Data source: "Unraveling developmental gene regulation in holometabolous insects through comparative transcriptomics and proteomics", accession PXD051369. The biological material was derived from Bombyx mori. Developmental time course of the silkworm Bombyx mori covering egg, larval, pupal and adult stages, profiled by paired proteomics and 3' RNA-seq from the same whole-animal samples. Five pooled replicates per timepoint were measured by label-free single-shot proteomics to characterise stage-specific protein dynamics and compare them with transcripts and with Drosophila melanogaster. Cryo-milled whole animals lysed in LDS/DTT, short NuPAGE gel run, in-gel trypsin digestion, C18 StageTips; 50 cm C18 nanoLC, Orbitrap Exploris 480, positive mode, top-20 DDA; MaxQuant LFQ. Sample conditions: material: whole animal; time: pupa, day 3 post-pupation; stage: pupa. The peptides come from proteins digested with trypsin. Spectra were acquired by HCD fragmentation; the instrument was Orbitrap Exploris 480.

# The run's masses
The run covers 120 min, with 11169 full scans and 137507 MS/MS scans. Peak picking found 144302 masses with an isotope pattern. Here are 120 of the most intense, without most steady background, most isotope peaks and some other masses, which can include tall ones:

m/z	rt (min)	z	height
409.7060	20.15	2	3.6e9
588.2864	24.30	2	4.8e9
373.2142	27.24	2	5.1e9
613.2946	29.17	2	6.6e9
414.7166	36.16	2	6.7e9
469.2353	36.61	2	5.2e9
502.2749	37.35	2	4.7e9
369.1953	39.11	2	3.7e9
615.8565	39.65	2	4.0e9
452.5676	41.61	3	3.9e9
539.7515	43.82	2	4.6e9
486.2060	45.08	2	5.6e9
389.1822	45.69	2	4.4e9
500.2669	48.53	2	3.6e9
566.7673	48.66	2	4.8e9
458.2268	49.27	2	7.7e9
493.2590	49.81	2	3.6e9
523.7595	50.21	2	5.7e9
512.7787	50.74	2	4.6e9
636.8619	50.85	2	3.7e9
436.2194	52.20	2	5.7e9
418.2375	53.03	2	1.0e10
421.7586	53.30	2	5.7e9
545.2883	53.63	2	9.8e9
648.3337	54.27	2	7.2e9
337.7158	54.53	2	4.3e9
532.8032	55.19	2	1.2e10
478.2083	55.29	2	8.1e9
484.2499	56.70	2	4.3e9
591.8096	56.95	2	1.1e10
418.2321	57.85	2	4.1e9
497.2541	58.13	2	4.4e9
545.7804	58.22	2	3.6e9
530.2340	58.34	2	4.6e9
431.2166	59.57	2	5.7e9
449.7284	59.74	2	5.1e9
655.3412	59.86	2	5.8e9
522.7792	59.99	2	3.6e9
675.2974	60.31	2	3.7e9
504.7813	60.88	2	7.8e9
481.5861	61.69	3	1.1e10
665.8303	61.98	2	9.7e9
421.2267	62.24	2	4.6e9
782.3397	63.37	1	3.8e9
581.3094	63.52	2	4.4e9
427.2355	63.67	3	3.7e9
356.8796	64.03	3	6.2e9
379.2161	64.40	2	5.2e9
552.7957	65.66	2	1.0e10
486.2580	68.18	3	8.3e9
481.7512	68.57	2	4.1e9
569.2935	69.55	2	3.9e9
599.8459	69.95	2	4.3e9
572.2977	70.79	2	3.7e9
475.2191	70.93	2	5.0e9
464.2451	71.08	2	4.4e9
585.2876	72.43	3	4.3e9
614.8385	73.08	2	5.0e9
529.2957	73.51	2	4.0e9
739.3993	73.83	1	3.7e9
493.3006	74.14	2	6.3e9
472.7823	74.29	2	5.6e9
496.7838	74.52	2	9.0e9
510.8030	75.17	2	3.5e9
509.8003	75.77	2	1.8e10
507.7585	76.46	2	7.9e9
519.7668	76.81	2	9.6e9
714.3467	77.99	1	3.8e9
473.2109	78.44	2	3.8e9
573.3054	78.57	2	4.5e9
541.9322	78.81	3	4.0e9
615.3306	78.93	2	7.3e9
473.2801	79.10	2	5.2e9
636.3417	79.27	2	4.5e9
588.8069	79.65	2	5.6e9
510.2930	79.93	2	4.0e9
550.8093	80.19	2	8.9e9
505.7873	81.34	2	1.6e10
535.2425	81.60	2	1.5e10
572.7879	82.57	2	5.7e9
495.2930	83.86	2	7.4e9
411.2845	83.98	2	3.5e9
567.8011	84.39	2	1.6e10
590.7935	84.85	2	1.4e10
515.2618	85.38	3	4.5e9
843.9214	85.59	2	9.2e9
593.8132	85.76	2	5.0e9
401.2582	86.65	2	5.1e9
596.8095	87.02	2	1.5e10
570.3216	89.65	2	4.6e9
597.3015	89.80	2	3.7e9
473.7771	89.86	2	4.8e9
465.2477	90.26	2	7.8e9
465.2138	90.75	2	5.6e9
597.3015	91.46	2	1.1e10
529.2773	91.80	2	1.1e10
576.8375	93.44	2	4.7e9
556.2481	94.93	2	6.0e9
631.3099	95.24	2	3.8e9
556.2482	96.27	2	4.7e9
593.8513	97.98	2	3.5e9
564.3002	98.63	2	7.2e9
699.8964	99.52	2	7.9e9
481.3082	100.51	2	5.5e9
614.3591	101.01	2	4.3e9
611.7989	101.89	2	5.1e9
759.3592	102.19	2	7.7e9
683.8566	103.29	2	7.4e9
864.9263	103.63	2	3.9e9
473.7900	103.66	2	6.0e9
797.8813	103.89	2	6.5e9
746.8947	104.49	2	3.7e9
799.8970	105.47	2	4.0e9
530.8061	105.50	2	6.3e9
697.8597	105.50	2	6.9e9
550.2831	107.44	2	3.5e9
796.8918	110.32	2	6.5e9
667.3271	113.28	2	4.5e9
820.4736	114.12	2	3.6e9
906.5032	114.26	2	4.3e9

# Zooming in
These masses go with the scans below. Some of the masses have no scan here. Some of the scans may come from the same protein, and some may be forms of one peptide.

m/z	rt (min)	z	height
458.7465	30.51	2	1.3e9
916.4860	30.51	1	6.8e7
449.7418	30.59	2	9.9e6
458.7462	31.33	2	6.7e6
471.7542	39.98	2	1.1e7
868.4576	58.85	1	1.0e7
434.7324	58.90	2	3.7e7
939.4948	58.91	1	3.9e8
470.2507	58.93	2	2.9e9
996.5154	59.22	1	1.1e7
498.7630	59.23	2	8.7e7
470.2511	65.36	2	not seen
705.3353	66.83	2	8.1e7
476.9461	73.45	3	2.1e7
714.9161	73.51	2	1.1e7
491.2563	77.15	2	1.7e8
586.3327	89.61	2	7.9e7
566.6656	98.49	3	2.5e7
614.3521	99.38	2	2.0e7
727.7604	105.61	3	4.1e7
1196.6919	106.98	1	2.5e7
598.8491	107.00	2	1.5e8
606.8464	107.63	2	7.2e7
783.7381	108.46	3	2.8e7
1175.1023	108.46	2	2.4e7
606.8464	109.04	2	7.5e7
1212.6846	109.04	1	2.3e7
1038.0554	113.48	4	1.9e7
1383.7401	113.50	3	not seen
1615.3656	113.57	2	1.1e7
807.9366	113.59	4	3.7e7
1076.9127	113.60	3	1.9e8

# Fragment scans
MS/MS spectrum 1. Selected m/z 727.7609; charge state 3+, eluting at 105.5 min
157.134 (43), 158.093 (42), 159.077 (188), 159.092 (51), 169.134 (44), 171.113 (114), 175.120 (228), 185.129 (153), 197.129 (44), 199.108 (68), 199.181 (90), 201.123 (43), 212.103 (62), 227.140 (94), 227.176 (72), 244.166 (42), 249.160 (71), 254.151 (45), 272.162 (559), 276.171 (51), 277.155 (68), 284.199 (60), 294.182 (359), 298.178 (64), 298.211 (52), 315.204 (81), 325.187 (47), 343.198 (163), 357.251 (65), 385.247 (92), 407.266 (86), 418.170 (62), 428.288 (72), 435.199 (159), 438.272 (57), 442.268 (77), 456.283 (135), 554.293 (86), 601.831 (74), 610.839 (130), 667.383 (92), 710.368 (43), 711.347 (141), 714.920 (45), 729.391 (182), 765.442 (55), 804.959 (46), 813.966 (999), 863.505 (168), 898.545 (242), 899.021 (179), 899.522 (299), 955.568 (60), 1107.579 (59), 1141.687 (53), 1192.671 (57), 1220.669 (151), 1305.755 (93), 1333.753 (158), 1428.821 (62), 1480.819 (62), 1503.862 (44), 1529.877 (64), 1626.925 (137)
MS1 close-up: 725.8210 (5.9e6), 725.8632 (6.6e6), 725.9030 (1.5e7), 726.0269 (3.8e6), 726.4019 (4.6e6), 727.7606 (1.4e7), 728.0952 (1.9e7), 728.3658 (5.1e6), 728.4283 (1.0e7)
Peak identities:
y2	294.182
y3	407.266
y8	898.545
y10	1141.687
y13	1428.821
y13^2	714.920
y14	1529.877
y14^2	765.442
y15	1626.925
y15^2	813.966
y16^2	863.505
y17^2	899.021
y18^2	955.568
b2	159.077
b3	272.162
b4	385.247
b5	456.283
y2-18	276.171
y2-17	277.155
y15-18^2	804.959
b3-18	254.151
b5-18	438.272
a3	244.166
a4	357.251
a5	428.288
int IA-28	157.134
int VP-28	169.134
int GL	171.113
int IA	185.129
int VP	197.129
int PT	199.108
int LI-28	199.181
int SL	201.123
int LI	227.176
int GLI	284.199
int VPT	298.178
y17^2+i	899.522
Proposed sequence: TGLIAVPTSSLSRPPPSLLFK, very high
From: Antichymotrypsin-1 (Q03383)

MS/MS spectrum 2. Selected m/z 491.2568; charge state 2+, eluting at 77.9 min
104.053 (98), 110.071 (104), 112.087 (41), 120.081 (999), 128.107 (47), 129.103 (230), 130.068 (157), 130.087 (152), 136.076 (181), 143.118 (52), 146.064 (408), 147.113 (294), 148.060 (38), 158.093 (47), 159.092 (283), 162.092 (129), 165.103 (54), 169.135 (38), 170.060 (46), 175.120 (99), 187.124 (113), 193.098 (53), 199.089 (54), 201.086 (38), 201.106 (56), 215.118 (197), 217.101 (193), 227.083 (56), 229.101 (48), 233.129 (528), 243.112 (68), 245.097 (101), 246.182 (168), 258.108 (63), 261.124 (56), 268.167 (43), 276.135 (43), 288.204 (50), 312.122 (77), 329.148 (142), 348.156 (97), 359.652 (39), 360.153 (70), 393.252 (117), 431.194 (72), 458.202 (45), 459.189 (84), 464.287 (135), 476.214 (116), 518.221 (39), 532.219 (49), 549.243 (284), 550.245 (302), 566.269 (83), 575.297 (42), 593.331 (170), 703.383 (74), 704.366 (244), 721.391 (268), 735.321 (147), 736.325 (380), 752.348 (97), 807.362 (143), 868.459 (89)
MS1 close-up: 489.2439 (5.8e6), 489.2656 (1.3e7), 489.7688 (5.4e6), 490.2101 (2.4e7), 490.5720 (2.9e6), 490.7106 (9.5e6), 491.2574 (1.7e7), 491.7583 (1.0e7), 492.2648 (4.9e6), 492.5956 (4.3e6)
Peak identities:
y1	147.113
y2	246.182
y3	393.252
y4	464.287
y5	593.331
y6	721.391
y7	868.459
b2	261.124
b4	518.221
b6	736.325
y1-18	129.103
y1-17	130.087
y6-18	703.383
y6-17	704.366
b2-18	243.112
a2	233.129
int EA	201.086
int QE	258.108
int FQ	276.135
int QEA	329.148
int EAF	348.156
int FQEA	476.214
immonium F	120.081
Proposed sequence: (ac)-AFQEAFVK, high
From: Antichymotrypsin-1 (Q03383)

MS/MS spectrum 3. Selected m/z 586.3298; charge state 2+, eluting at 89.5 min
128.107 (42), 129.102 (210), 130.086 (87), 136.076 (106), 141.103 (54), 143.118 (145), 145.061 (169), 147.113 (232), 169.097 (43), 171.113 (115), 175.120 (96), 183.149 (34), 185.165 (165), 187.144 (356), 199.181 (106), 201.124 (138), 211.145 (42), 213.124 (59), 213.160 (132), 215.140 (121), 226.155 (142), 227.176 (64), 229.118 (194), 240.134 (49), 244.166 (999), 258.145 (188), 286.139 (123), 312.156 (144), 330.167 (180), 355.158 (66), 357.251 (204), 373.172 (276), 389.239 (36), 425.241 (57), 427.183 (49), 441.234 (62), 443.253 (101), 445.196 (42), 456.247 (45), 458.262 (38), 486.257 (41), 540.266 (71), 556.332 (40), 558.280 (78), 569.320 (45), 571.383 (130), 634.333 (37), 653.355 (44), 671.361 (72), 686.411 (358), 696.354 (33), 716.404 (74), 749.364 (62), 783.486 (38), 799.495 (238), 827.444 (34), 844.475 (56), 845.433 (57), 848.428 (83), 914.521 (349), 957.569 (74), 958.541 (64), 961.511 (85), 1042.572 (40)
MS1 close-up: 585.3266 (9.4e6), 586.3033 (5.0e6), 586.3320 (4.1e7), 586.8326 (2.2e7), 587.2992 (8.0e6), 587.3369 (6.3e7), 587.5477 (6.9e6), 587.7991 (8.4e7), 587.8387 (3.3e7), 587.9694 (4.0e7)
Peak identities:
y1	147.113
y2	244.166
y3	357.251
y5	571.383
y6	686.411
y7	799.495
y8	914.521
b2	145.061
b3	258.145
b4	373.172
b5	486.257
y1-18	129.102
y1-17	130.086
y2-18	226.155
b3-18	240.134
b4-18	355.158
a5	458.262
int GL-28	143.118
int GL	171.113
int LP-28	183.149
int TI-28	187.144
int IL-28	199.181
int LD-28	201.124
int LP	211.145
int TI	215.140
int IL	227.176
int LD	229.118
int GLD	286.139
int LN(deam)T-18	312.156
int LN(deam)T	330.167
int LN(deam)TI	443.253
int DLN(deam)T	445.196
Proposed sequence: SGLDLN(deam)TILPK, very high
From: Antichymotrypsin-1 (Q03383)

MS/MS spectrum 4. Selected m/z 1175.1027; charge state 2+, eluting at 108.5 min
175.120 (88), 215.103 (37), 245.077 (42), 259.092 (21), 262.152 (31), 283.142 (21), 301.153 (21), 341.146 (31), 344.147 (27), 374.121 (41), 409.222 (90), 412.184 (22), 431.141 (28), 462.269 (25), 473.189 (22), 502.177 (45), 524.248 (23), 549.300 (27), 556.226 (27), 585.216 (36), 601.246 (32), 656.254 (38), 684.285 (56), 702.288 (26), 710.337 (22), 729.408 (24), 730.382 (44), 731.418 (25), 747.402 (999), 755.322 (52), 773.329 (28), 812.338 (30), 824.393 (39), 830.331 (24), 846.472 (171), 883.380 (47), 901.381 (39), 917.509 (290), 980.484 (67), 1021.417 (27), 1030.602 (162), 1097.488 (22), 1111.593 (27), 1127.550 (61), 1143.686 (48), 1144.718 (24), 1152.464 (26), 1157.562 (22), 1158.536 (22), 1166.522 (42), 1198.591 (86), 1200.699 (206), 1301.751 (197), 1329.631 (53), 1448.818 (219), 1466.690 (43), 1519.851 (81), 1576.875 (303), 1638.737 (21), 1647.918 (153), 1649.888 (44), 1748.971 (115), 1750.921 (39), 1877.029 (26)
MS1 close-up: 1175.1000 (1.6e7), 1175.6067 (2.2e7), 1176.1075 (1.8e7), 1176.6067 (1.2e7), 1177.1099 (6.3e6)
Peak identities:
y1	175.120
y2	262.152
y4	462.269
y5	549.300
y7	747.402
y8	846.472
y9	917.509
y10	1030.602
y11	1143.686
y12	1200.699
y13	1301.751
y14	1448.818
y15	1519.851
y16	1576.875
y17	1647.918
y18	1748.971
y20	1877.029
b2	215.103
b3	344.147
b4	473.189
b6	601.246
b8	773.329
y7-17	730.382
b7-18	684.285
b8-18	755.322
b9-18	812.338
b10-18	883.380
int DE	245.077
int EE	259.092
int GATA	301.153
int DEE	374.121
int DEEG	431.141
Proposed sequence: VDEEGATAGAFTGLIAVPTSSLSR, very high
From: Antichymotrypsin-1 (Q03383)

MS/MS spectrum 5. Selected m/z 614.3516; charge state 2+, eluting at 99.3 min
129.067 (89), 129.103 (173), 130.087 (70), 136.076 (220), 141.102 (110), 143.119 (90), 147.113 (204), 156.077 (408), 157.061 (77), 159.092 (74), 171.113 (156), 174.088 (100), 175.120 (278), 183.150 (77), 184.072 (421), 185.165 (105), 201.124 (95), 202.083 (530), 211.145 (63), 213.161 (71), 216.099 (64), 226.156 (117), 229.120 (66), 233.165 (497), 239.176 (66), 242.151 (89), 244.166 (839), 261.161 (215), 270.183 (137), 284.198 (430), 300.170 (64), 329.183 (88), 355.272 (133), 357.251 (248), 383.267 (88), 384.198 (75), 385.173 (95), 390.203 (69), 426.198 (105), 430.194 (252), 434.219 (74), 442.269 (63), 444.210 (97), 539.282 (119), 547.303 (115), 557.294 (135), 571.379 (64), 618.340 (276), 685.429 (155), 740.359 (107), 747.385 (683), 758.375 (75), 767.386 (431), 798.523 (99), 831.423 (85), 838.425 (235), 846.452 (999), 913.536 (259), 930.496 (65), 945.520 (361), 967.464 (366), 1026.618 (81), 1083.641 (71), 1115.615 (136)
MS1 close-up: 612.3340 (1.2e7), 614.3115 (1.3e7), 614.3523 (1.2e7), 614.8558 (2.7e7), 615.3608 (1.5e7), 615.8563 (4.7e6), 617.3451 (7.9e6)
Against scan 3, the neutral mass is about 56.04 Da heavier. Shared peaks include scan 3's y1, y2, y3 and y5.
Peak identities:
y1	147.113
y2	244.166
y3	357.251
y5	571.379
y6	685.429
y8	913.536
y9	1026.618
y10	1083.641
b2	202.083
b4	430.194
b7	758.375
y1-18	129.103
y1-17	130.087
y2-18	226.156
b2-18	184.072
b7-18	740.359
a2	174.088
int LNT	329.183
int LNTI	442.269
int DLNT	444.210
Proposed sequence: (cam)-SGLDLNTILPK, high
From: Antichymotrypsin-1 (Q03383)

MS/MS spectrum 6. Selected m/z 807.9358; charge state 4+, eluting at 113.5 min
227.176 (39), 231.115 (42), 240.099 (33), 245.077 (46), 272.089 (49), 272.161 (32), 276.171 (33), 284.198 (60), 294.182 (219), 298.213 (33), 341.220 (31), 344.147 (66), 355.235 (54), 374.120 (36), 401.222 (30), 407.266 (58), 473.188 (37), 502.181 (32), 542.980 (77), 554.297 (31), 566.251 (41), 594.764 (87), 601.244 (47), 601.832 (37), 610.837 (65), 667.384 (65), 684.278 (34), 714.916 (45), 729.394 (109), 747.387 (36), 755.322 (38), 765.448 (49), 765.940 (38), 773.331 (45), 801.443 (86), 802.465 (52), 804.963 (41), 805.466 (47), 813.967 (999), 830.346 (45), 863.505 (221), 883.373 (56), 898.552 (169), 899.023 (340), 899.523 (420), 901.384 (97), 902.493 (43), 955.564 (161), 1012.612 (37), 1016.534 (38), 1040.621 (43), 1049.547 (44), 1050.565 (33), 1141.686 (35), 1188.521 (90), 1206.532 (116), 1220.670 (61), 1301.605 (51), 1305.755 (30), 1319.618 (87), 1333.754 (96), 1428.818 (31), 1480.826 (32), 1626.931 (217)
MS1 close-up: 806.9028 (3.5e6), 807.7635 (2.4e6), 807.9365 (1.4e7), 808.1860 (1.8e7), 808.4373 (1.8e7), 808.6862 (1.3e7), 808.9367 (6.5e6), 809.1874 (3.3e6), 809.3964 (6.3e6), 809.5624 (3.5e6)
Against scan 4, the neutral mass is about 879.52 Da heavier. The peaks in common include scan 4's b3, b4, b6 and b8. Shifted by that mass: scan 4's y2 to 1141.686 (y10 here), y5 to 1428.818 (y13 here), y7 to 1626.931 (y15 here).
Peak identities:
y2	294.182
y3	407.266
y8	898.552
y10	1141.686
y13	1428.818
y13^2	714.916
y14^2	765.448
y15	1626.931
y15^2	813.967
y15^3	542.980
y16^2	863.505
y17^2	899.023
y18^2	955.564
y20^2	1040.621
b3	344.147
b4	473.188
b6	601.244
b8	773.331
b9	830.346
b10	901.384
b13	1206.532
b14	1319.618
y2-18	276.171
y15-18^2	804.963
y15-17^2	805.466
y26-18^2	1305.755
b7-18	684.278
b8-18	755.322
b10-18	883.373
b13-18	1188.521
b14-18	1301.605
int LI	227.176
int DE	245.077
int TGL	272.161
int GLI	284.198
int LIA	298.213
int GLIA	355.235
int DEE	374.120
y17^2+i	899.523
Proposed sequence: VDEEGATAGAFTGLIAVPTSSLSRPPPSLLFK, very high
From: Antichymotrypsin-1 (Q03383)

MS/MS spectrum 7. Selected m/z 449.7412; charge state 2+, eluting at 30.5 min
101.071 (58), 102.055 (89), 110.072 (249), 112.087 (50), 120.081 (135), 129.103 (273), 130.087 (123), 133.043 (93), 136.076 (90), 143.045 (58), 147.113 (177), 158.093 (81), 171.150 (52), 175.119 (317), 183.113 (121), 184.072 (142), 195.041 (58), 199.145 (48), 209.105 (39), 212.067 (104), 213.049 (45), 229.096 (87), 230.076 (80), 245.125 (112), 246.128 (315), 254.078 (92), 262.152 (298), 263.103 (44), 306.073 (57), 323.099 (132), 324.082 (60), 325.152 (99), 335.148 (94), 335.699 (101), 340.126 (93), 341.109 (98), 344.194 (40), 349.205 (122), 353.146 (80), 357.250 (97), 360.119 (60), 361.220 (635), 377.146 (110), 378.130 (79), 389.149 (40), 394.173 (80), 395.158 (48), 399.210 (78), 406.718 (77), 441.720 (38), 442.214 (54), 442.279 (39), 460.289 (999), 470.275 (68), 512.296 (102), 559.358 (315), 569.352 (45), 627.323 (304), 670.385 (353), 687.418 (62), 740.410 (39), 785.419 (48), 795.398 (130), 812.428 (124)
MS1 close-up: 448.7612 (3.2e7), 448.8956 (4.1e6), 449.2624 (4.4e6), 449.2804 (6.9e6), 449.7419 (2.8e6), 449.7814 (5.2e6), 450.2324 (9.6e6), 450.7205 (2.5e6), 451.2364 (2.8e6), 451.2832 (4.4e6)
Peak identities:
y1	175.119
y2	262.152
y3	361.220
y4	460.289
y5	559.358
y6	687.418
b2	212.067
b3	340.126
y1-17	158.093
y2-17	245.125
y3-17	344.194
y4-18	442.279
y6-17	670.385
y6-17^2	335.699
b2-17	195.041
b3-17	323.099
a2	184.072
int VV-28	171.150
int VV	199.145
int D(-h2o)QV	325.152
immonium Q	101.071
immonium R-17	112.087
Proposed sequence: ND(-h2o)QVVVSR, high
From: Antichymotrypsin-1 (Q03383)

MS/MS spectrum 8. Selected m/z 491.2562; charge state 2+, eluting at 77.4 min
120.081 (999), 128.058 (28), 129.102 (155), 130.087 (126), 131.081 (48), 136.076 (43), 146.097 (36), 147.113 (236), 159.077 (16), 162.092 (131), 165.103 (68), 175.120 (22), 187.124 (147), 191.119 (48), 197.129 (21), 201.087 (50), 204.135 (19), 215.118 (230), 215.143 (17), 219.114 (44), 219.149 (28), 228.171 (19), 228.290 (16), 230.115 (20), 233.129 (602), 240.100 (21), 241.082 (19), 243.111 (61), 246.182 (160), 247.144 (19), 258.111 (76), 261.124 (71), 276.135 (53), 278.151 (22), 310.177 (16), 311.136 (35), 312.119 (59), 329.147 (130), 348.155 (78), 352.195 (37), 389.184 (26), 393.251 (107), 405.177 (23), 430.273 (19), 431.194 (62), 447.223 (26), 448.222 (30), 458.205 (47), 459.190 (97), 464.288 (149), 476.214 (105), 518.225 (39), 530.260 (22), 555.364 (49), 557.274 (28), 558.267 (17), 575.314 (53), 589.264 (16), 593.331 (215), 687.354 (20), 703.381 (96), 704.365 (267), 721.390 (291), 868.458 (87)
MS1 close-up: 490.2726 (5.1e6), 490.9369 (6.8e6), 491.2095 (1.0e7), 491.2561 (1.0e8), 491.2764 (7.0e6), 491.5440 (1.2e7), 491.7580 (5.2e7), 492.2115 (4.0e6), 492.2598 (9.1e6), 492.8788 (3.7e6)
The same precursor as scan 2. The peaks in common include that scan's b4, y1, y2, y3, y4, y5, y6 and y7.
Peak identities:
y1	147.113
y2	246.182
y3	393.251
y4	464.288
y5	593.331
y6	721.390
y7	868.458
b2	261.124
b3	389.184
b4	518.225
b5	589.264
y1-18	129.102
y1-17	130.087
y2-18	228.171
y6-18	703.381
y6-17	704.365
y6-18^2	352.195
b2-18	243.111
a2	233.129
int AF-28	191.119
int EA	201.087
int AF	219.114
int FV-28	219.149
int QE-28	230.115
int QE-18	240.100
int FV	247.144
int QE	258.111
int FQ	276.135
int QEA-18	311.136
int QEA	329.147
int EAF	348.155
int FQE	405.177
int EAFV	447.223
int FQEA	476.214
immonium F	120.081
Proposed sequence: (ac)-AFQEAFVK, high
From: Antichymotrypsin-1 (Q03383)

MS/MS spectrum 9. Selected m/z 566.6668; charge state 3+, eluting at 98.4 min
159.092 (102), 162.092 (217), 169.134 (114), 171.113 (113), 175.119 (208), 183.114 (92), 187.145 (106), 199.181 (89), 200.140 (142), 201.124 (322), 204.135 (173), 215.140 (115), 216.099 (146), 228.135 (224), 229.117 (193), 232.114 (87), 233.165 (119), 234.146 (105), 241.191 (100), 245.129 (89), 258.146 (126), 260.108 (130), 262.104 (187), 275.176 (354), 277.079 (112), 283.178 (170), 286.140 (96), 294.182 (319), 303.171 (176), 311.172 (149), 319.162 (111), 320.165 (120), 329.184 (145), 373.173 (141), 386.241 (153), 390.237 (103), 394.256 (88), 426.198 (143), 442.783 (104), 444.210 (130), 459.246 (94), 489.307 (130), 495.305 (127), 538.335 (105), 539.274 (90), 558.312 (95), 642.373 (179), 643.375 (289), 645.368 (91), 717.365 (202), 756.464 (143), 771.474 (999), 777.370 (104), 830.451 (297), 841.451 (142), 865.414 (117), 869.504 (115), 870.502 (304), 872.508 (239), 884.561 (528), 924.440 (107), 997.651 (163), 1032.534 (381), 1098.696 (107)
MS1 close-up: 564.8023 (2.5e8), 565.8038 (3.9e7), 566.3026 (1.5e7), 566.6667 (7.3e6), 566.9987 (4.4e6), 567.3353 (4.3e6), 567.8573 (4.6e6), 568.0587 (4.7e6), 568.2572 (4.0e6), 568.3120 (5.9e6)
Peak identities:
y2	234.146
y4	390.237
y5	489.307
y7	771.474
y7^2	386.241
y8	884.561
y8^2	442.783
y9	997.651
y10	1098.696
b3	258.146
b4	373.173
int GLD	286.140
int LNT-18	311.172
int LNT	329.184
int DLNT	444.210
int PK(cam)VGV	538.335
Proposed sequence: SGLDLNTILPK(cam)VGVSK, moderate
From: Antichymotrypsin-1 (Q03383), if the peptide is right

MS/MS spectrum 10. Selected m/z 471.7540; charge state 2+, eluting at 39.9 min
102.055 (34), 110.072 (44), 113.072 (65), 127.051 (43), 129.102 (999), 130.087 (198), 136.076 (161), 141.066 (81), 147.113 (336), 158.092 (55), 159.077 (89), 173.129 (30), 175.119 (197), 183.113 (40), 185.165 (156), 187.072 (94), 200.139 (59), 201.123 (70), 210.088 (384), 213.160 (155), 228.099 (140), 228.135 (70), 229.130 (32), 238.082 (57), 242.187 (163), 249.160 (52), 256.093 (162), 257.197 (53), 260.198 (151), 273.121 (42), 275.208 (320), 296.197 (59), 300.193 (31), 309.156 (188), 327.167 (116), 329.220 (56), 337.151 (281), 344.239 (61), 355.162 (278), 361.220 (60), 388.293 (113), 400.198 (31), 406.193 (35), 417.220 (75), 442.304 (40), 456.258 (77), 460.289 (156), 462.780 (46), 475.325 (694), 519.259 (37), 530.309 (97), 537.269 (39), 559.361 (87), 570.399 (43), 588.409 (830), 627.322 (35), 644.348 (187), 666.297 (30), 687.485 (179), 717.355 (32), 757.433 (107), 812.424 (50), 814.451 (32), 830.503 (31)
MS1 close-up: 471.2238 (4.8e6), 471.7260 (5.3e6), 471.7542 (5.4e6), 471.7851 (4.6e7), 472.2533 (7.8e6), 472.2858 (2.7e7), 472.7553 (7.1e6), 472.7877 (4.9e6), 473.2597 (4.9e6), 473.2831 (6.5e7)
Peak identities:
y1	175.119
y3	361.220
y4	460.289
y5	559.361
b1	141.066
b2	256.093
y1-17	158.092
b2-18	238.082
a1	113.072
a2	228.099
Proposed sequence: (+26)-NDQVVVSR, very low
From: Antichymotrypsin-1 (Q03383), if the peptide is right

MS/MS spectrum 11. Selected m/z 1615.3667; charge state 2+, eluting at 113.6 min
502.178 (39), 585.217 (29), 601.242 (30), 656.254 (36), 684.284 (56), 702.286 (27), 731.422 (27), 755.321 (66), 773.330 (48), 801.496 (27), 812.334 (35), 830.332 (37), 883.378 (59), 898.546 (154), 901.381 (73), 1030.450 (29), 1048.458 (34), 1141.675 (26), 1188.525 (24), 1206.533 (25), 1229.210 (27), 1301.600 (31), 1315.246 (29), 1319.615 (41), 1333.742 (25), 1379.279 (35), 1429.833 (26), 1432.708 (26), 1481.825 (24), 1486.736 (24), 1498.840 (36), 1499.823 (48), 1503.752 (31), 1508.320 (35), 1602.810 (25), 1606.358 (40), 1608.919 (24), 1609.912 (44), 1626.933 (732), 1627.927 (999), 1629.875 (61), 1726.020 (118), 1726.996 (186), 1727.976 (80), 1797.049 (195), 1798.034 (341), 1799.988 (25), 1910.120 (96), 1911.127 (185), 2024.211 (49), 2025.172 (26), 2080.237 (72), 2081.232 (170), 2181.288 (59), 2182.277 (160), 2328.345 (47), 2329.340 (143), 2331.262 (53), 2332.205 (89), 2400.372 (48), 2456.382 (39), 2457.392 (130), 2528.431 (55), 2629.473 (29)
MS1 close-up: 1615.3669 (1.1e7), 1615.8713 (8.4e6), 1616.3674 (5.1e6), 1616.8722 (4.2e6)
Peak identities:
y7	801.496
y8	898.546
y10	1141.675
y15	1626.933
y16	1726.020
y17	1797.049
y18	1910.120
y20	2080.237
y21	2181.288
y22	2328.345
y24	2456.382
b6	601.242
b7	702.286
b8	773.330
b10	901.381
b11	1048.458
b13	1206.533
b14	1319.615
b15	1432.708
b16	1503.752
b17	1602.810
y15-18	1608.919
y15-17	1609.912
y30-18^2	1498.840
b7-18	684.284
b8-18	755.321
b9-18	812.334
b10-18	883.378
b11-18	1030.450
b13-18	1188.525
b14-18	1301.600
prec-17^2	1606.358
y15+i	1627.927
y18+i	1911.127
y20+i	2081.232
y21+i	2182.277
y22+i	2329.340
y24+i	2457.392
Proposed sequence: VDEEGATAGAFTGLIAVPTSSLSRPPPSLLFK isolated at M+1, high
From: Antichymotrypsin-1 (Q03383)

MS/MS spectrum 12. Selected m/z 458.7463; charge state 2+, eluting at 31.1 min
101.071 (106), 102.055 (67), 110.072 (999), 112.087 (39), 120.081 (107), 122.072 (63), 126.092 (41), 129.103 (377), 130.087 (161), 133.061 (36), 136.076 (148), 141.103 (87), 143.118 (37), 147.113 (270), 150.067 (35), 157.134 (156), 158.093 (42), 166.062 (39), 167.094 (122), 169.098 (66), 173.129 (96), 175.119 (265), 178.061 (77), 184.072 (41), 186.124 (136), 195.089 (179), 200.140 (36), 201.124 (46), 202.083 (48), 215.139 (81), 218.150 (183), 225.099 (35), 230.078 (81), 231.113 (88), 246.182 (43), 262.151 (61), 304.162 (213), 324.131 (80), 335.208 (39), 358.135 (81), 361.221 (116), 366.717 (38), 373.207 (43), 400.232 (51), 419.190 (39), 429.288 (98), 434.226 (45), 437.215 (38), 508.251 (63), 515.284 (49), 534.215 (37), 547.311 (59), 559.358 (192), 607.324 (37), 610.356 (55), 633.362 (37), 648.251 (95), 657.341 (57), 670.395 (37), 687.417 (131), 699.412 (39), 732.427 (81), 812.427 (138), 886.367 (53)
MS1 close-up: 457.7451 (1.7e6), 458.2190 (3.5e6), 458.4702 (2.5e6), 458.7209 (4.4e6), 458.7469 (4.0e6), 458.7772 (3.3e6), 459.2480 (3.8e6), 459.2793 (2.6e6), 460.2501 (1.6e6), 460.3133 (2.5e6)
Compared with scan 7, this peptide measures about 18.01 Da heavier. The peaks in common include that scan's y1, y2, y3, y5 and y6. Moved by the same mass: scan 7's b2 to 230.078, b3 to 358.135.
Peak identities:
y1	175.119
y2	262.151
y3	361.221
y5	559.358
y6	687.417
b2	230.078
b3	358.135
y1-17	158.093
y6-17	670.395
y6-18^2	335.208
a2	202.083
immonium Q	101.071
immonium R-17	112.087
Proposed sequence: NDQVVVSR, very high
From: Antichymotrypsin-1 (Q03383)
Probable co-eluting peptide: GHEIAVHSITHNDDER (4+, m/z 458.22): b2 195.089, y2 304.162, b3 324.131, y3 419.190, b4 437.215, b5 508.251, y4 534.215, b6 607.324, y7 886.367

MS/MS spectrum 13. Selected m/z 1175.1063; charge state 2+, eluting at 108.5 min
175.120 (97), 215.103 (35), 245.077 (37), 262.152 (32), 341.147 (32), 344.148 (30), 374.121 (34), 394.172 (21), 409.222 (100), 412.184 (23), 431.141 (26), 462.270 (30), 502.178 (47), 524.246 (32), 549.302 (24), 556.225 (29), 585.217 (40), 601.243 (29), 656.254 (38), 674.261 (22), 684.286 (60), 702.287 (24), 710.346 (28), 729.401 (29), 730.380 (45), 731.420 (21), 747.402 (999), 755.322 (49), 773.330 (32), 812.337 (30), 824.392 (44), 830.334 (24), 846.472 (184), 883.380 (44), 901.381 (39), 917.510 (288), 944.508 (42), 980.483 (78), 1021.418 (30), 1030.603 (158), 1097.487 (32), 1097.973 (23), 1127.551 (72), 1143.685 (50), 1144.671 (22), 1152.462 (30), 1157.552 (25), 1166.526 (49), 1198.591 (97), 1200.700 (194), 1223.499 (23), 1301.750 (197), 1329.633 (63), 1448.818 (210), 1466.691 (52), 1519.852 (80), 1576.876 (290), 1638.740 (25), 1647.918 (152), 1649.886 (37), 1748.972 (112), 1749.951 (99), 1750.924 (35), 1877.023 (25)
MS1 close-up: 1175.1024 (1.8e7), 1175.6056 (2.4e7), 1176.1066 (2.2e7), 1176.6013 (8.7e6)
The same precursor as scan 4 and at about the same time. The peaks in common include scan 4's y12, y13, y14, y15, y16, y17, y18 and y20.
Peak identities:
y1	175.120
y2	262.152
y4	462.270
y5	549.302
y7	747.402
y8	846.472
y9	917.510
y10	1030.603
y11	1143.685
y12	1200.700
y13	1301.750
y14	1448.818
y15	1519.852
y16	1576.876
y17	1647.918
y18	1748.972
y20	1877.023
b2	215.103
b3	344.148
b6	601.243
b8	773.330
y7-18	729.401
y7-17	730.380
b7-18	684.286
b8-18	755.322
b9-18	812.337
b10-18	883.380
int DE	245.077
int DEE	374.121
int DEEG	431.141
Proposed sequence: VDEEGATAGAFTGLIAVPTSSLSR, very high
From: Antichymotrypsin-1 (Q03383)

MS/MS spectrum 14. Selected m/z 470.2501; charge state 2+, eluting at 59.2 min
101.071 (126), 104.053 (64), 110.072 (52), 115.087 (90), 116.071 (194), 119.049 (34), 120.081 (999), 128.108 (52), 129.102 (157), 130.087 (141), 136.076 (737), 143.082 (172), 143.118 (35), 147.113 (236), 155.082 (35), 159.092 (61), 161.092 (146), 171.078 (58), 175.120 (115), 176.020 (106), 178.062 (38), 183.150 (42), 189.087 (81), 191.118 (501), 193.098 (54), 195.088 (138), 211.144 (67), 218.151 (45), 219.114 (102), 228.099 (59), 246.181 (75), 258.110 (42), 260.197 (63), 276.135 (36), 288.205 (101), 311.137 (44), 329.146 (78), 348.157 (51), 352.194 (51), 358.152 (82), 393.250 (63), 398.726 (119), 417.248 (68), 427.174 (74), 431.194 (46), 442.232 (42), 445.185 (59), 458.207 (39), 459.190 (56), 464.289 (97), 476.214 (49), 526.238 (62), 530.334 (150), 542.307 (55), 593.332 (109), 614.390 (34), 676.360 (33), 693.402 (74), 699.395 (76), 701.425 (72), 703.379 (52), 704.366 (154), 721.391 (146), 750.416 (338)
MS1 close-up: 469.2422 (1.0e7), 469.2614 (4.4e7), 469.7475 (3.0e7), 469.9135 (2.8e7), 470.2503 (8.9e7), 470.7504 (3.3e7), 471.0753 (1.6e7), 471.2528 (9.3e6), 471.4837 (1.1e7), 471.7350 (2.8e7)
Against scan 8, the neutral mass is about 42.01 Da lighter. Shared peaks include scan 8's y1, y2, y3, y4, y5 and y6. Moved by the same mass: that scan's b2 to 219.114, b4 to 476.214.
Peak identities:
y1	147.113
y2	246.181
y3	393.250
y4	464.289
y5	593.332
y6	721.391
b2	219.114
b4	476.214
y1-18	129.102
y1-17	130.087
y6-18	703.379
y6-17	704.366
y6-18^2	352.194
b4-18	458.207
b4-17	459.190
a2	191.118
int QEA-18	311.137
int QEA	329.146
int EAF	348.157
immonium Q	101.071
immonium F	120.081
Proposed sequence: AFQEAFVK, very high
From: Antichymotrypsin-1 (Q03383)

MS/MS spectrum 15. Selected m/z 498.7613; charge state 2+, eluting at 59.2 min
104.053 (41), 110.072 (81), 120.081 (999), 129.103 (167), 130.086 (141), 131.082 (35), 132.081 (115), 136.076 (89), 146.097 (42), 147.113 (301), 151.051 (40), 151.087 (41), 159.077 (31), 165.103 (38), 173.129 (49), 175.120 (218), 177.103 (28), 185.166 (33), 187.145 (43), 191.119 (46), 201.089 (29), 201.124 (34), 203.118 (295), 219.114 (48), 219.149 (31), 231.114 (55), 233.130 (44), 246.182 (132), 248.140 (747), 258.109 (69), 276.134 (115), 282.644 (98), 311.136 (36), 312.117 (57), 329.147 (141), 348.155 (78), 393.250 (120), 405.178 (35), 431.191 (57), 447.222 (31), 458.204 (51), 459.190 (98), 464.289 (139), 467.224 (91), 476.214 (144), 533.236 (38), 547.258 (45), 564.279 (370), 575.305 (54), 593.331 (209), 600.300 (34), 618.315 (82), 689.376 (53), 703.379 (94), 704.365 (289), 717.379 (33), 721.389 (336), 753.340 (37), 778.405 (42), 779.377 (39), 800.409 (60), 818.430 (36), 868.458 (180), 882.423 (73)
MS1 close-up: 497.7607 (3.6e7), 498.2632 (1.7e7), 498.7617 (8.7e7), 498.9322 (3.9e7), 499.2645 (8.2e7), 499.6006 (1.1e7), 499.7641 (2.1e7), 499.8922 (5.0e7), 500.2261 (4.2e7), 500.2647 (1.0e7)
Against scan 14, the neutral mass is about 57.02 Da heavier. The peaks in common include that scan's y1, y2, y3, y4, y5 and y6. Moved by the same mass: that scan's b2 to 276.134, b4 to 533.236.
Peak identities:
y1	147.113
y2	246.182
y3	393.250
y4	464.289
y5	593.331
y6	721.389
y7	868.458
b2	276.134
b4	533.236
y1-18	129.103
y1-17	130.086
y6-18	703.379
y6-17	704.365
a2	248.140
int AF-28	191.119
int EA	201.089
int AF	219.114
int QE	258.109
int QEA-18	311.136
int QEA	329.147
int EAF	348.155
int FQE	405.178
int EAFV	447.222
int FQEA	476.214
immonium F	120.081
Proposed sequence: (cam)-AFQEAFVK, high
From: Antichymotrypsin-1 (Q03383)

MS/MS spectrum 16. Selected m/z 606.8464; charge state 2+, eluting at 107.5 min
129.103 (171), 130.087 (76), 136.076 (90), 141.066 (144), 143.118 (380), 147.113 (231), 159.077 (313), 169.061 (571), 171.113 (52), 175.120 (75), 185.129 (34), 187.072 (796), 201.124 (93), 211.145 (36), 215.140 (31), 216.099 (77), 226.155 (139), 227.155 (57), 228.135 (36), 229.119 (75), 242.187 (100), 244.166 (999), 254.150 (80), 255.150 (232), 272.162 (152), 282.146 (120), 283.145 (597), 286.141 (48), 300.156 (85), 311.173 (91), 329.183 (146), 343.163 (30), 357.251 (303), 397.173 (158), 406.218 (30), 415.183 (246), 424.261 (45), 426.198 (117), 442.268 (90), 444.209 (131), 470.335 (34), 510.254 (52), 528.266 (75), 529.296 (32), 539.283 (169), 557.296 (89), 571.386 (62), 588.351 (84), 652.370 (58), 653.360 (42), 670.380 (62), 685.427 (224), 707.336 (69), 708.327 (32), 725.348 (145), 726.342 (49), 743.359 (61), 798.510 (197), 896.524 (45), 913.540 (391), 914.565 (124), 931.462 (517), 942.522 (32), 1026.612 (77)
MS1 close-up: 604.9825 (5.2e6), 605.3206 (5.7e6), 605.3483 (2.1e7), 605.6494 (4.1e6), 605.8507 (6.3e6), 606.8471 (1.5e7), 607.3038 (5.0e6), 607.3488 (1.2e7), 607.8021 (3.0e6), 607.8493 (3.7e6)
Against scan 5, the neutral mass is about 15.01 Da lighter. Recurring here: that scan's y1, y2, y3, y5, y6 and y8. Moved by the same mass: that scan's b2 to 187.072, b4 to 415.183, b7 to 743.359.
Peak identities:
y1	147.113
y2	244.166
y3	357.251
y4	470.335
y5	571.386
y6	685.427
y7	798.510
y8	913.540
b2	187.072
b3	300.156
b4	415.183
b5	528.266
b7	743.359
y1-18	129.103
y1-17	130.087
y2-18	226.155
b2-18	169.061
b3-18	282.146
b4-18	397.173
b5-18	510.254
b7-18	725.348
a2	159.077
a3	272.162
int GL-28	143.118
int GL	171.113
int LD-28	201.124
int LP	211.145
int TI	215.140
int NT	216.099
int LN	228.135
int LD	229.119
int GLD	286.141
int LNT-18	311.173
int LNT	329.183
int DLN	343.163
int LNTI	442.268
int DLNT	444.209
Proposed sequence: (ac)-SGLDLNTILPK, moderate
From: Antichymotrypsin-1 (Q03383), if the peptide is right

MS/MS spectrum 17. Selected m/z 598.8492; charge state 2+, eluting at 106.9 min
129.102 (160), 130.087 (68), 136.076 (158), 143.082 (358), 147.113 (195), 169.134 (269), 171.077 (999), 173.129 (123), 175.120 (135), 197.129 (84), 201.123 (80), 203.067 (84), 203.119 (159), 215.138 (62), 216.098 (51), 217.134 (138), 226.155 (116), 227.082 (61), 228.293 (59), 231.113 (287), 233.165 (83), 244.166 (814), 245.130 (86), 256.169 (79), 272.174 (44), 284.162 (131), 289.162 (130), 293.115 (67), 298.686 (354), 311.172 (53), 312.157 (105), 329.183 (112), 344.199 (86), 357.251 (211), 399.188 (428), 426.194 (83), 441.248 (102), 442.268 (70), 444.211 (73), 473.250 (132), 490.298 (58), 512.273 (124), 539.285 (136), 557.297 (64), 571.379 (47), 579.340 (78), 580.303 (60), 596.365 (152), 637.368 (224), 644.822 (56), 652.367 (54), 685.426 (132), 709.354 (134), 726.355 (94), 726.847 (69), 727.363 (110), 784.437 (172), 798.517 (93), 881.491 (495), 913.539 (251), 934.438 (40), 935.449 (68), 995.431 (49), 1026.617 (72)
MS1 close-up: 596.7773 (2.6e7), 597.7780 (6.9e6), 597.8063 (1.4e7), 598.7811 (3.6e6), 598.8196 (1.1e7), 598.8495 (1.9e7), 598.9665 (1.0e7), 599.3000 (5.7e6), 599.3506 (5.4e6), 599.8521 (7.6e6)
Against scan 5, this peptide measures about 31.00 Da lighter. Shared peaks include that scan's y1, y2, y3, y5, y6, y8 and y9. Shifted by that mass: scan 5's b2 to 171.077, b4 to 399.188, b7 to 727.363.
Peak identities:
y1	147.113
y2	244.166
y3	357.251
y5	571.379
y6	685.426
y7	798.517
y8	913.539
y9	1026.617
b2	171.077
b3	284.162
b4	399.188
b5	512.273
b7	727.363
y1-18	129.102
y1-17	130.087
y2-18	226.155
b7-18	709.354
a2	143.082
a3	256.169
int TI-18	197.129
int TI	215.138
int NT	216.098
int LNT-18	311.172
int LNT	329.183
int LNTI	442.268
int DLNT	444.211
Proposed sequence: (+26)-SGLDLNTILPK, high
From: Antichymotrypsin-1 (Q03383)

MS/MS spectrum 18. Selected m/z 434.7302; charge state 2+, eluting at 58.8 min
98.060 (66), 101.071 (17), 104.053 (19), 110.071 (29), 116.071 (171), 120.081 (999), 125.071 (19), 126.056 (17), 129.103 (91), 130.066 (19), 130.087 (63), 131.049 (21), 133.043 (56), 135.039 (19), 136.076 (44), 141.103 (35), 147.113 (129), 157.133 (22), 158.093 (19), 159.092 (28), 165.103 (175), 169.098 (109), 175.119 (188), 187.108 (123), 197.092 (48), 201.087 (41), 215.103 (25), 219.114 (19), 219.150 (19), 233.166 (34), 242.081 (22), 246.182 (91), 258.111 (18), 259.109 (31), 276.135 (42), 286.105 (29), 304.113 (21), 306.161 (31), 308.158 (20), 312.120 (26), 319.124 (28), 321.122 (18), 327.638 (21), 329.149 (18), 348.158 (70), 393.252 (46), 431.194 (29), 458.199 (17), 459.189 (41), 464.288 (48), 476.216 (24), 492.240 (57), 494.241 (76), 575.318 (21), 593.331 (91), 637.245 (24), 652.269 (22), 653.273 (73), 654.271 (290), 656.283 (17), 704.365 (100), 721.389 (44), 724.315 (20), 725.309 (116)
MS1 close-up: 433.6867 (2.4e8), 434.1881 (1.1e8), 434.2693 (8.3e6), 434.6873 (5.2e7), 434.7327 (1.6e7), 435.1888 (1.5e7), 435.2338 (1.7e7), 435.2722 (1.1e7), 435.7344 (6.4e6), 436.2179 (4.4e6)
Against scan 14, this peptide measures about 71.04 Da lighter. The two peak together, so the shorter may have broken off the longer in the ion source. The peaks in common include scan 14's y1, y2, y3, y4, y5 and y6.
Peak identities:
y1	147.113
y2	246.182
y3	393.252
y4	464.288
y5	593.331
y6	721.389
b2	276.135
b4	476.216
y1-18	129.103
y1-17	130.087
y5-18	575.318
y6-17	704.365
b2-17	259.109
b4-17	459.189
int EA	201.087
int AF	219.114
int QE	258.111
int QEA	329.149
int EAF	348.158
immonium Q	101.071
immonium F	120.081
Proposed sequence: FQEAFVK, very high
From: Antichymotrypsin-1 (Q03383)

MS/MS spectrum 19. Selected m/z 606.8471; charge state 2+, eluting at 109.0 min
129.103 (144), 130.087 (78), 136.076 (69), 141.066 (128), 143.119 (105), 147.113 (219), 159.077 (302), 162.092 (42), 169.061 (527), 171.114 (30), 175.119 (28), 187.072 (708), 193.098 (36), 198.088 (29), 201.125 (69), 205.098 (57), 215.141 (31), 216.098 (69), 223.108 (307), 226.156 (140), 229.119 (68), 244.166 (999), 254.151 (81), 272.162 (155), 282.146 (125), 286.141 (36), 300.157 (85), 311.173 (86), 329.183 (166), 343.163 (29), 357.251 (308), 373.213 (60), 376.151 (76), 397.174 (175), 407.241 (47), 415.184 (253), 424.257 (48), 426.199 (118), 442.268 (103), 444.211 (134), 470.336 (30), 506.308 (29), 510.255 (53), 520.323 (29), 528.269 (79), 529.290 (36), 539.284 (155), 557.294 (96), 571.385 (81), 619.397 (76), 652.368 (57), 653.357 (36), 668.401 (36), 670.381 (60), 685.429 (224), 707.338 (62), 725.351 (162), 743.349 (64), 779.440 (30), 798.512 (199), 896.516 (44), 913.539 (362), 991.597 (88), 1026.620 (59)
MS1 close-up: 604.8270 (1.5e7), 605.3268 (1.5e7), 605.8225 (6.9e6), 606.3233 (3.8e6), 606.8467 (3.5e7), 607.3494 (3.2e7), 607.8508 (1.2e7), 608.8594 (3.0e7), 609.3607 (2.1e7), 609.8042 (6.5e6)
Compared with scan 5, this peptide measures about 15.01 Da lighter. Recurring here: that scan's y1, y2, y3, y5, y6, y8 and y9. Moved by the same mass: that scan's b2 to 187.072, b4 to 415.184.
Peak identities:
y1	147.113
y2	244.166
y3	357.251
y4	470.336
y5	571.385
y6	685.429
y7	798.512
y8	913.539
y9	1026.620
b2	187.072
b3	300.157
b4	415.184
b5	528.269
y1-18	129.103
y1-17	130.087
y2-18	226.156
y6-17	668.401
y8-17	896.516
b2-18	169.061
b3-18	282.146
b4-18	397.174
b5-18	510.255
b7-18	725.351
a2	159.077
a3	272.162
int GL-28	143.119
int GL	171.114
int NT-18	198.088
int LD-28	201.125
int TI	215.141
int NT	216.098
int LD	229.119
int GLD	286.141
int LNT-18	311.173
int LNT	329.183
int DLN	343.163
int LNTI	442.268
int DLNT	444.211
Proposed sequence: (ac)-SGLDLNTILPK, high
From: Antichymotrypsin-1 (Q03383)

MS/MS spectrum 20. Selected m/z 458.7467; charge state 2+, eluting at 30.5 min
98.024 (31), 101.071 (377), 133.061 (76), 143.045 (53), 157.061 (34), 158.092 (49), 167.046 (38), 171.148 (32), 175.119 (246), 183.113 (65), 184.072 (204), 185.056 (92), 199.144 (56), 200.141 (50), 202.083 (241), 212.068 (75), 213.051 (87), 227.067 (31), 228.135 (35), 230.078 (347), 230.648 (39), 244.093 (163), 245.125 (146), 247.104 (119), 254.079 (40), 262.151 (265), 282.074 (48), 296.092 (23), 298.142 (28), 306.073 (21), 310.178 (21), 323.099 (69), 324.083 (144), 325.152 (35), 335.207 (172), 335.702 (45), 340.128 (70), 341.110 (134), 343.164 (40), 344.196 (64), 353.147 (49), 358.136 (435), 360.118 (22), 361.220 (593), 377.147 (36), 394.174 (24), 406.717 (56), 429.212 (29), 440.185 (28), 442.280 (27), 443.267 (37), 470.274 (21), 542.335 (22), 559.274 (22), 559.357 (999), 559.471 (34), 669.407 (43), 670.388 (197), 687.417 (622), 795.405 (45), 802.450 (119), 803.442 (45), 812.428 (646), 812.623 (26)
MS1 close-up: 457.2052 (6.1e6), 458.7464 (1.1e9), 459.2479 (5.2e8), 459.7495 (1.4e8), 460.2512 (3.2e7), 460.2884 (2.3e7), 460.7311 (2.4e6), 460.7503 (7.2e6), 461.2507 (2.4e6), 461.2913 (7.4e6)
Same precursor as scan 12. The peaks in common include that scan's b2, b3, y1, y2, y3, y5 and y6.
Peak identities:
y1	175.119
y2	262.151
y3	361.220
y4^2	230.648
y5	559.357
y6	687.417
y7	802.450
b2	230.078
b3	358.136
y1-17	158.092
y2-17	245.125
y3-17	344.196
y4-18	442.280
y4-17	443.267
y5-17	542.335
y6-18	669.407
y6-17	670.388
y6-18^2	335.207
y6-17^2	335.702
b2-18	212.068
b2-17	213.051
b3-18	340.128
b3-17	341.110
a2	202.083
int VV-28	171.148
int VV	199.144
int QV-28	200.141
int QV	228.135
int DQ	244.093
int DQV	343.164
immonium Q	101.071
Proposed sequence: NDQVVVSR, very high
From: Antichymotrypsin-1 (Q03383)

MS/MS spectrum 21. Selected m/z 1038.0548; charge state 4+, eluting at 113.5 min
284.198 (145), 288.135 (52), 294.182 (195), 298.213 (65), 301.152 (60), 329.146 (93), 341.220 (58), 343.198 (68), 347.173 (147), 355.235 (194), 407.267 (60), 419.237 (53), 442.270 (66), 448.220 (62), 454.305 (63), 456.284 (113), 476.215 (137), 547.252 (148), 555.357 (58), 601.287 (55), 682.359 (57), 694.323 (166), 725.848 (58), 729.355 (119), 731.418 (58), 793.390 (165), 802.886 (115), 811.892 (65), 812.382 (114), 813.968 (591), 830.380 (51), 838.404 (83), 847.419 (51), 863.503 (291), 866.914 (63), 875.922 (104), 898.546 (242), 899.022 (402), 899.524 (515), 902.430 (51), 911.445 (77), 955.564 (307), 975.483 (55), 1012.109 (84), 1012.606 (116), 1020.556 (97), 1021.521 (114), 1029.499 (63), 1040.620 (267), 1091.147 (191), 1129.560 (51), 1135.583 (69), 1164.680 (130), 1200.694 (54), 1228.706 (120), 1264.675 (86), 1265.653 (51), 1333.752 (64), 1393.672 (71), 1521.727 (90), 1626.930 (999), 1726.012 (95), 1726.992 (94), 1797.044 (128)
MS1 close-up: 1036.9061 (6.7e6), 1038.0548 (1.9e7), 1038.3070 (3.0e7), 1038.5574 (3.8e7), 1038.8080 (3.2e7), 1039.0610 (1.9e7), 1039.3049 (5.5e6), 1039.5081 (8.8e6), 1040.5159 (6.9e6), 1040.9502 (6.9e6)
Relative to scan 6, the neutral mass is about 920.48 Da heavier. The peaks in common include scan 6's y3, y8, y15, y15^2, y16^2, y17^2, y18^2 and y20^2. Moved by the same mass: scan 6's b4 to 1393.672 (b12 here), b6 to 1521.727 (b14 here).
Peak identities:
y2	294.182
y3	407.267
y8	898.546
y15	1626.930
y15^2	813.968
y16	1726.012
y16^2	863.503
y17	1797.044
y17^2	899.022
y18^2	955.564
y19^2	1012.109
y20^2	1040.620
y21^2	1091.147
y22^2	1164.680
y24^2	1228.706
b3	347.173
b4	476.215
b5	547.252
b6	694.323
b7	793.390
b9	1020.556
b10	1135.583
b12	1393.672
b13^2	725.848
b14	1521.727
b15^2	811.892
b16^2	847.419
b17^2	875.922
b18^2	911.445
b15-18^2	802.886
b16-18^2	838.404
b17-18^2	866.914
b18-18^2	902.430
a4	448.220
int GLI	284.198
int LIA	298.213
int GATA	301.152
int QEA	329.146
int KVD	343.198
int GLIA	355.235
int VKVD	442.270
y17^2+i	899.524
y19^2+i	1012.606
Proposed sequence: AFQEAFVKVDEEGATAGAFTGLIAVPTSSLSRPPPSLLFK, very high
From: Antichymotrypsin-1 (Q03383)

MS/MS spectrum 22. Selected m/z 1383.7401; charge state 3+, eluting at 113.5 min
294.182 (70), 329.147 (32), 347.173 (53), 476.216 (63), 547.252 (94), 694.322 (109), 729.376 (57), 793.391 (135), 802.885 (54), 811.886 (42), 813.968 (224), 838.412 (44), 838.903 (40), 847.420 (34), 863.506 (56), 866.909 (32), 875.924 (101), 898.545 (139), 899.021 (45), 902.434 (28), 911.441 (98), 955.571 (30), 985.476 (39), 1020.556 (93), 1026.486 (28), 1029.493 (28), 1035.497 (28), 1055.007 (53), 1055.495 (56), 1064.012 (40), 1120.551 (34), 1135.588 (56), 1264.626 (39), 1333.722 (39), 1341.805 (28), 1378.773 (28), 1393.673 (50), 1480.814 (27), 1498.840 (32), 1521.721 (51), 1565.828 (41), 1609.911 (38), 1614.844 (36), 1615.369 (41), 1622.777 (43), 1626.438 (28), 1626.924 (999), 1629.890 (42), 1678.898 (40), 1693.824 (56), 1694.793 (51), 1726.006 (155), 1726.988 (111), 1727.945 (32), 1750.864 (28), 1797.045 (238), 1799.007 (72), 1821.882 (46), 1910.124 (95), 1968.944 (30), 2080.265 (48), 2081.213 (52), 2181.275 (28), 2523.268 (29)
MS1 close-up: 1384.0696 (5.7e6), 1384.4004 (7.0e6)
Same neutral mass as scan 21, at another charge and at about the same time. Shared peaks include scan 21's y8, y15, y15^2, y16, y16^2, y17, y17^2 and y18^2.
Peak identities:
y2	294.182
y8	898.545
y12	1341.805
y15	1626.924
y15^2	813.968
y16	1726.006
y16^2	863.506
y17	1797.045
y17^2	899.021
y18	1910.124
y18^2	955.571
y21	2181.275
y28^2	1378.773
y32^2	1614.844
y33^2	1678.898
b3	347.173
b4	476.216
b5	547.252
b6	694.322
b7	793.391
b9	1020.556
b10	1135.588
b11	1264.626
b12	1393.673
b14	1521.721
b15	1622.777
b15^2	811.886
b16	1693.824
b16^2	847.420
b17^2	875.924
b18	1821.882
b18^2	911.441
b19	1968.944
b20^2	1035.497
b21^2	1064.012
b22^2	1120.551
b25	2523.268
y15-17	1609.911
b15-18^2	802.885
b16-18^2	838.412
b16-17^2	838.903
b17-18^2	866.909
b18-18^2	902.434
b20-18^2	1026.486
b21-18^2	1055.007
b21-17^2	1055.495
int QEA	329.147
Proposed sequence: AFQEAFVKVDEEGATAGAFTGLIAVPTSSLSRPPPSLLFK, very high
From: Antichymotrypsin-1 (Q03383)

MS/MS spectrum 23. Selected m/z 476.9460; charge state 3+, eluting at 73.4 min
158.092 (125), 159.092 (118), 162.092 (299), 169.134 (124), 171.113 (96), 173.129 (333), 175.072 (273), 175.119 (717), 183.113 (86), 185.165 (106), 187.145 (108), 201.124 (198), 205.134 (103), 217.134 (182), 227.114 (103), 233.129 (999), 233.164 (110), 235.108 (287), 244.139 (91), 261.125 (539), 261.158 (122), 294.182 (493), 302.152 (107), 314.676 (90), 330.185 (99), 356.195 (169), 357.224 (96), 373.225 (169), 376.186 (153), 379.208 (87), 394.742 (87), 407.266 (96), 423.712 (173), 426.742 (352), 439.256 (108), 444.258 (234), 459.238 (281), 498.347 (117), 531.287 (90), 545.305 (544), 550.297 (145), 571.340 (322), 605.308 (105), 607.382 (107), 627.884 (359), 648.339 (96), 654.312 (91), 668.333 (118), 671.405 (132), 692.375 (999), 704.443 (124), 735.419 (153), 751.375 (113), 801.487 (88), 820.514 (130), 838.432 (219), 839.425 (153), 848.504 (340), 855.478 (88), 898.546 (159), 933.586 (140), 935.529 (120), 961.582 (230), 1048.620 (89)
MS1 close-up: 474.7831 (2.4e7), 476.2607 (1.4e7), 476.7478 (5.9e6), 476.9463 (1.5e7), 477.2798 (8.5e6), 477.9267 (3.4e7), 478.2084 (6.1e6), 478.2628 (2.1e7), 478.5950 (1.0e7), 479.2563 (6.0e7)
Against scan 1, this peptide measures about 752.44 Da lighter. Shared peaks include that scan's y2, y3 and y8.
Peak identities:
y2	294.182
y3	407.266
y5	607.382
y6	704.443
y7	801.487
y8	898.546
y10^2	571.340
y11^2	627.884
y12^2	671.405
b2	175.072
b5	531.287
b6^2	314.676
Proposed sequence: SSLSRPPPSLLFK, very high
From: Antichymotrypsin-1 (Q03383)

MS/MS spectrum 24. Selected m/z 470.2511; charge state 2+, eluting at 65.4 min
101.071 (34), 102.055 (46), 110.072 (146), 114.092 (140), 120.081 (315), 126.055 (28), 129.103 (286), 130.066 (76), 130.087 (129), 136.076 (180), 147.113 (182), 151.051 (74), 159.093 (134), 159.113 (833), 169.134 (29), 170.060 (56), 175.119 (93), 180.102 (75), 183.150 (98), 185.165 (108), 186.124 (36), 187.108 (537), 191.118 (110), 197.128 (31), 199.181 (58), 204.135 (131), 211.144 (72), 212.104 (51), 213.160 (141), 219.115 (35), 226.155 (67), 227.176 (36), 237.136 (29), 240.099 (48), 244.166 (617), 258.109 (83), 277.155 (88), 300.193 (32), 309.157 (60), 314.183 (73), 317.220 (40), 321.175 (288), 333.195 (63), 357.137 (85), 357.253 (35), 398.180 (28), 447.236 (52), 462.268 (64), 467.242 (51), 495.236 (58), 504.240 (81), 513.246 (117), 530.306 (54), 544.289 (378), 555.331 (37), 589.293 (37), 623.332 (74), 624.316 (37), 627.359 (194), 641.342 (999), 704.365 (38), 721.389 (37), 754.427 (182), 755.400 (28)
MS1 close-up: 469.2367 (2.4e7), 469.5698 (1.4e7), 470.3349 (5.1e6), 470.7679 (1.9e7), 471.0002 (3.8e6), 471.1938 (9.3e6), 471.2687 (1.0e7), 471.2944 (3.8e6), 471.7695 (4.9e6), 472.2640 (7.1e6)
Same precursor as scan 14, but 6 min later. The peaks in common include that scan's b2, y1 and y6.
Peak identities:
y1	147.113
y6	721.389
b2	219.115
y1-18	129.103
y1-17	130.087
y6-17	704.365
a2	191.118
immonium Q	101.071
immonium E	102.055
immonium F	120.081
Proposed sequence: AFQEAFVK, moderate
From: Antichymotrypsin-1 (Q03383), if the peptide is right
Probable co-eluting peptide: SVLPPNWK (2+, m/z 470.77): b2 187.108, b3 300.193, y2 333.195, y3 447.236, y4 544.289, y5 641.342, y6 754.427

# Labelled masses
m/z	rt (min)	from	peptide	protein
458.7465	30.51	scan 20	NDQVVVSR	Antichymotrypsin-1 (Q03383)
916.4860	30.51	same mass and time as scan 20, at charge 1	NDQVVVSR	Antichymotrypsin-1 (Q03383)
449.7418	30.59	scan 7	ND(-h2o)QVVVSR	Antichymotrypsin-1 (Q03383)
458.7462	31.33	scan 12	NDQVVVSR	Antichymotrypsin-1 (Q03383)
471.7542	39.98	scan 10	(+26)-NDQVVVSR (only a guess)	Antichymotrypsin-1 (Q03383), if the peptide is right
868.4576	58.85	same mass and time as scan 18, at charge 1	FQEAFVK	Antichymotrypsin-1 (Q03383)
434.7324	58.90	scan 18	FQEAFVK	Antichymotrypsin-1 (Q03383)
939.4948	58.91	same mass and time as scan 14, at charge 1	AFQEAFVK	Antichymotrypsin-1 (Q03383)
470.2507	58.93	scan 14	AFQEAFVK	Antichymotrypsin-1 (Q03383)
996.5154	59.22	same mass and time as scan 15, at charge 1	(cam)-AFQEAFVK	Antichymotrypsin-1 (Q03383)
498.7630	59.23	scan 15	(cam)-AFQEAFVK	Antichymotrypsin-1 (Q03383)
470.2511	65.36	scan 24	AFQEAFVK (uncertain)	Antichymotrypsin-1 (Q03383), if the peptide is right
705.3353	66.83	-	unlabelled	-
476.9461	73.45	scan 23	SSLSRPPPSLLFK	Antichymotrypsin-1 (Q03383)
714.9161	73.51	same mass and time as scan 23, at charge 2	SSLSRPPPSLLFK	Antichymotrypsin-1 (Q03383)
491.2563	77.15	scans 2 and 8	(ac)-AFQEAFVK	Antichymotrypsin-1 (Q03383)
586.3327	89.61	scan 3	SGLDLN(deam)TILPK	Antichymotrypsin-1 (Q03383)
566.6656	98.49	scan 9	SGLDLNTILPK(cam)VGVSK (uncertain)	Antichymotrypsin-1 (Q03383), if the peptide is right
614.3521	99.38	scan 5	(cam)-SGLDLNTILPK	Antichymotrypsin-1 (Q03383)
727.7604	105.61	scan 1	TGLIAVPTSSLSRPPPSLLFK	Antichymotrypsin-1 (Q03383)
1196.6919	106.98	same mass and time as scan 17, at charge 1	(+26)-SGLDLNTILPK	Antichymotrypsin-1 (Q03383)
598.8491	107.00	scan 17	(+26)-SGLDLNTILPK	Antichymotrypsin-1 (Q03383)
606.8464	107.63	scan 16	(ac)-SGLDLNTILPK (uncertain)	Antichymotrypsin-1 (Q03383), if the peptide is right
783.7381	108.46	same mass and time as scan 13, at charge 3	VDEEGATAGAFTGLIAVPTSSLSR	Antichymotrypsin-1 (Q03383)
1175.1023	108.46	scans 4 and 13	VDEEGATAGAFTGLIAVPTSSLSR	Antichymotrypsin-1 (Q03383)
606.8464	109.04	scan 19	(ac)-SGLDLNTILPK	Antichymotrypsin-1 (Q03383)
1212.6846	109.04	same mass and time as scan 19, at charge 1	(ac)-SGLDLNTILPK	Antichymotrypsin-1 (Q03383)
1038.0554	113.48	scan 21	AFQEAFVKVDEEGATAGAFTGLIAVPTSSLSRPPPSLLFK	Antichymotrypsin-1 (Q03383)
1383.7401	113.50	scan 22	AFQEAFVKVDEEGATAGAFTGLIAVPTSSLSRPPPSLLFK	Antichymotrypsin-1 (Q03383)
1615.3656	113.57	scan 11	VDEEGATAGAFTGLIAVPTSSLSRPPPSLLFK isolated at M+1	Antichymotrypsin-1 (Q03383)
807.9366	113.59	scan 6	VDEEGATAGAFTGLIAVPTSSLSRPPPSLLFK	Antichymotrypsin-1 (Q03383)
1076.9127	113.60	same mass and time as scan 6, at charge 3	VDEEGATAGAFTGLIAVPTSSLSRPPPSLLFK	Antichymotrypsin-1 (Q03383)

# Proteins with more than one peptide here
- Scans 1, 2, 3, 4, 5, 6, 7, 8, 11, 12, 13, 14, 15, 17, 18, 19, 20, 21, 22 and 23: 9 peptides of Antichymotrypsin-1 (Q03383). These scans cover residues 298-308 and 325-372 of its 400 residues. Scans 9, 10, 16 and 24 may belong here too.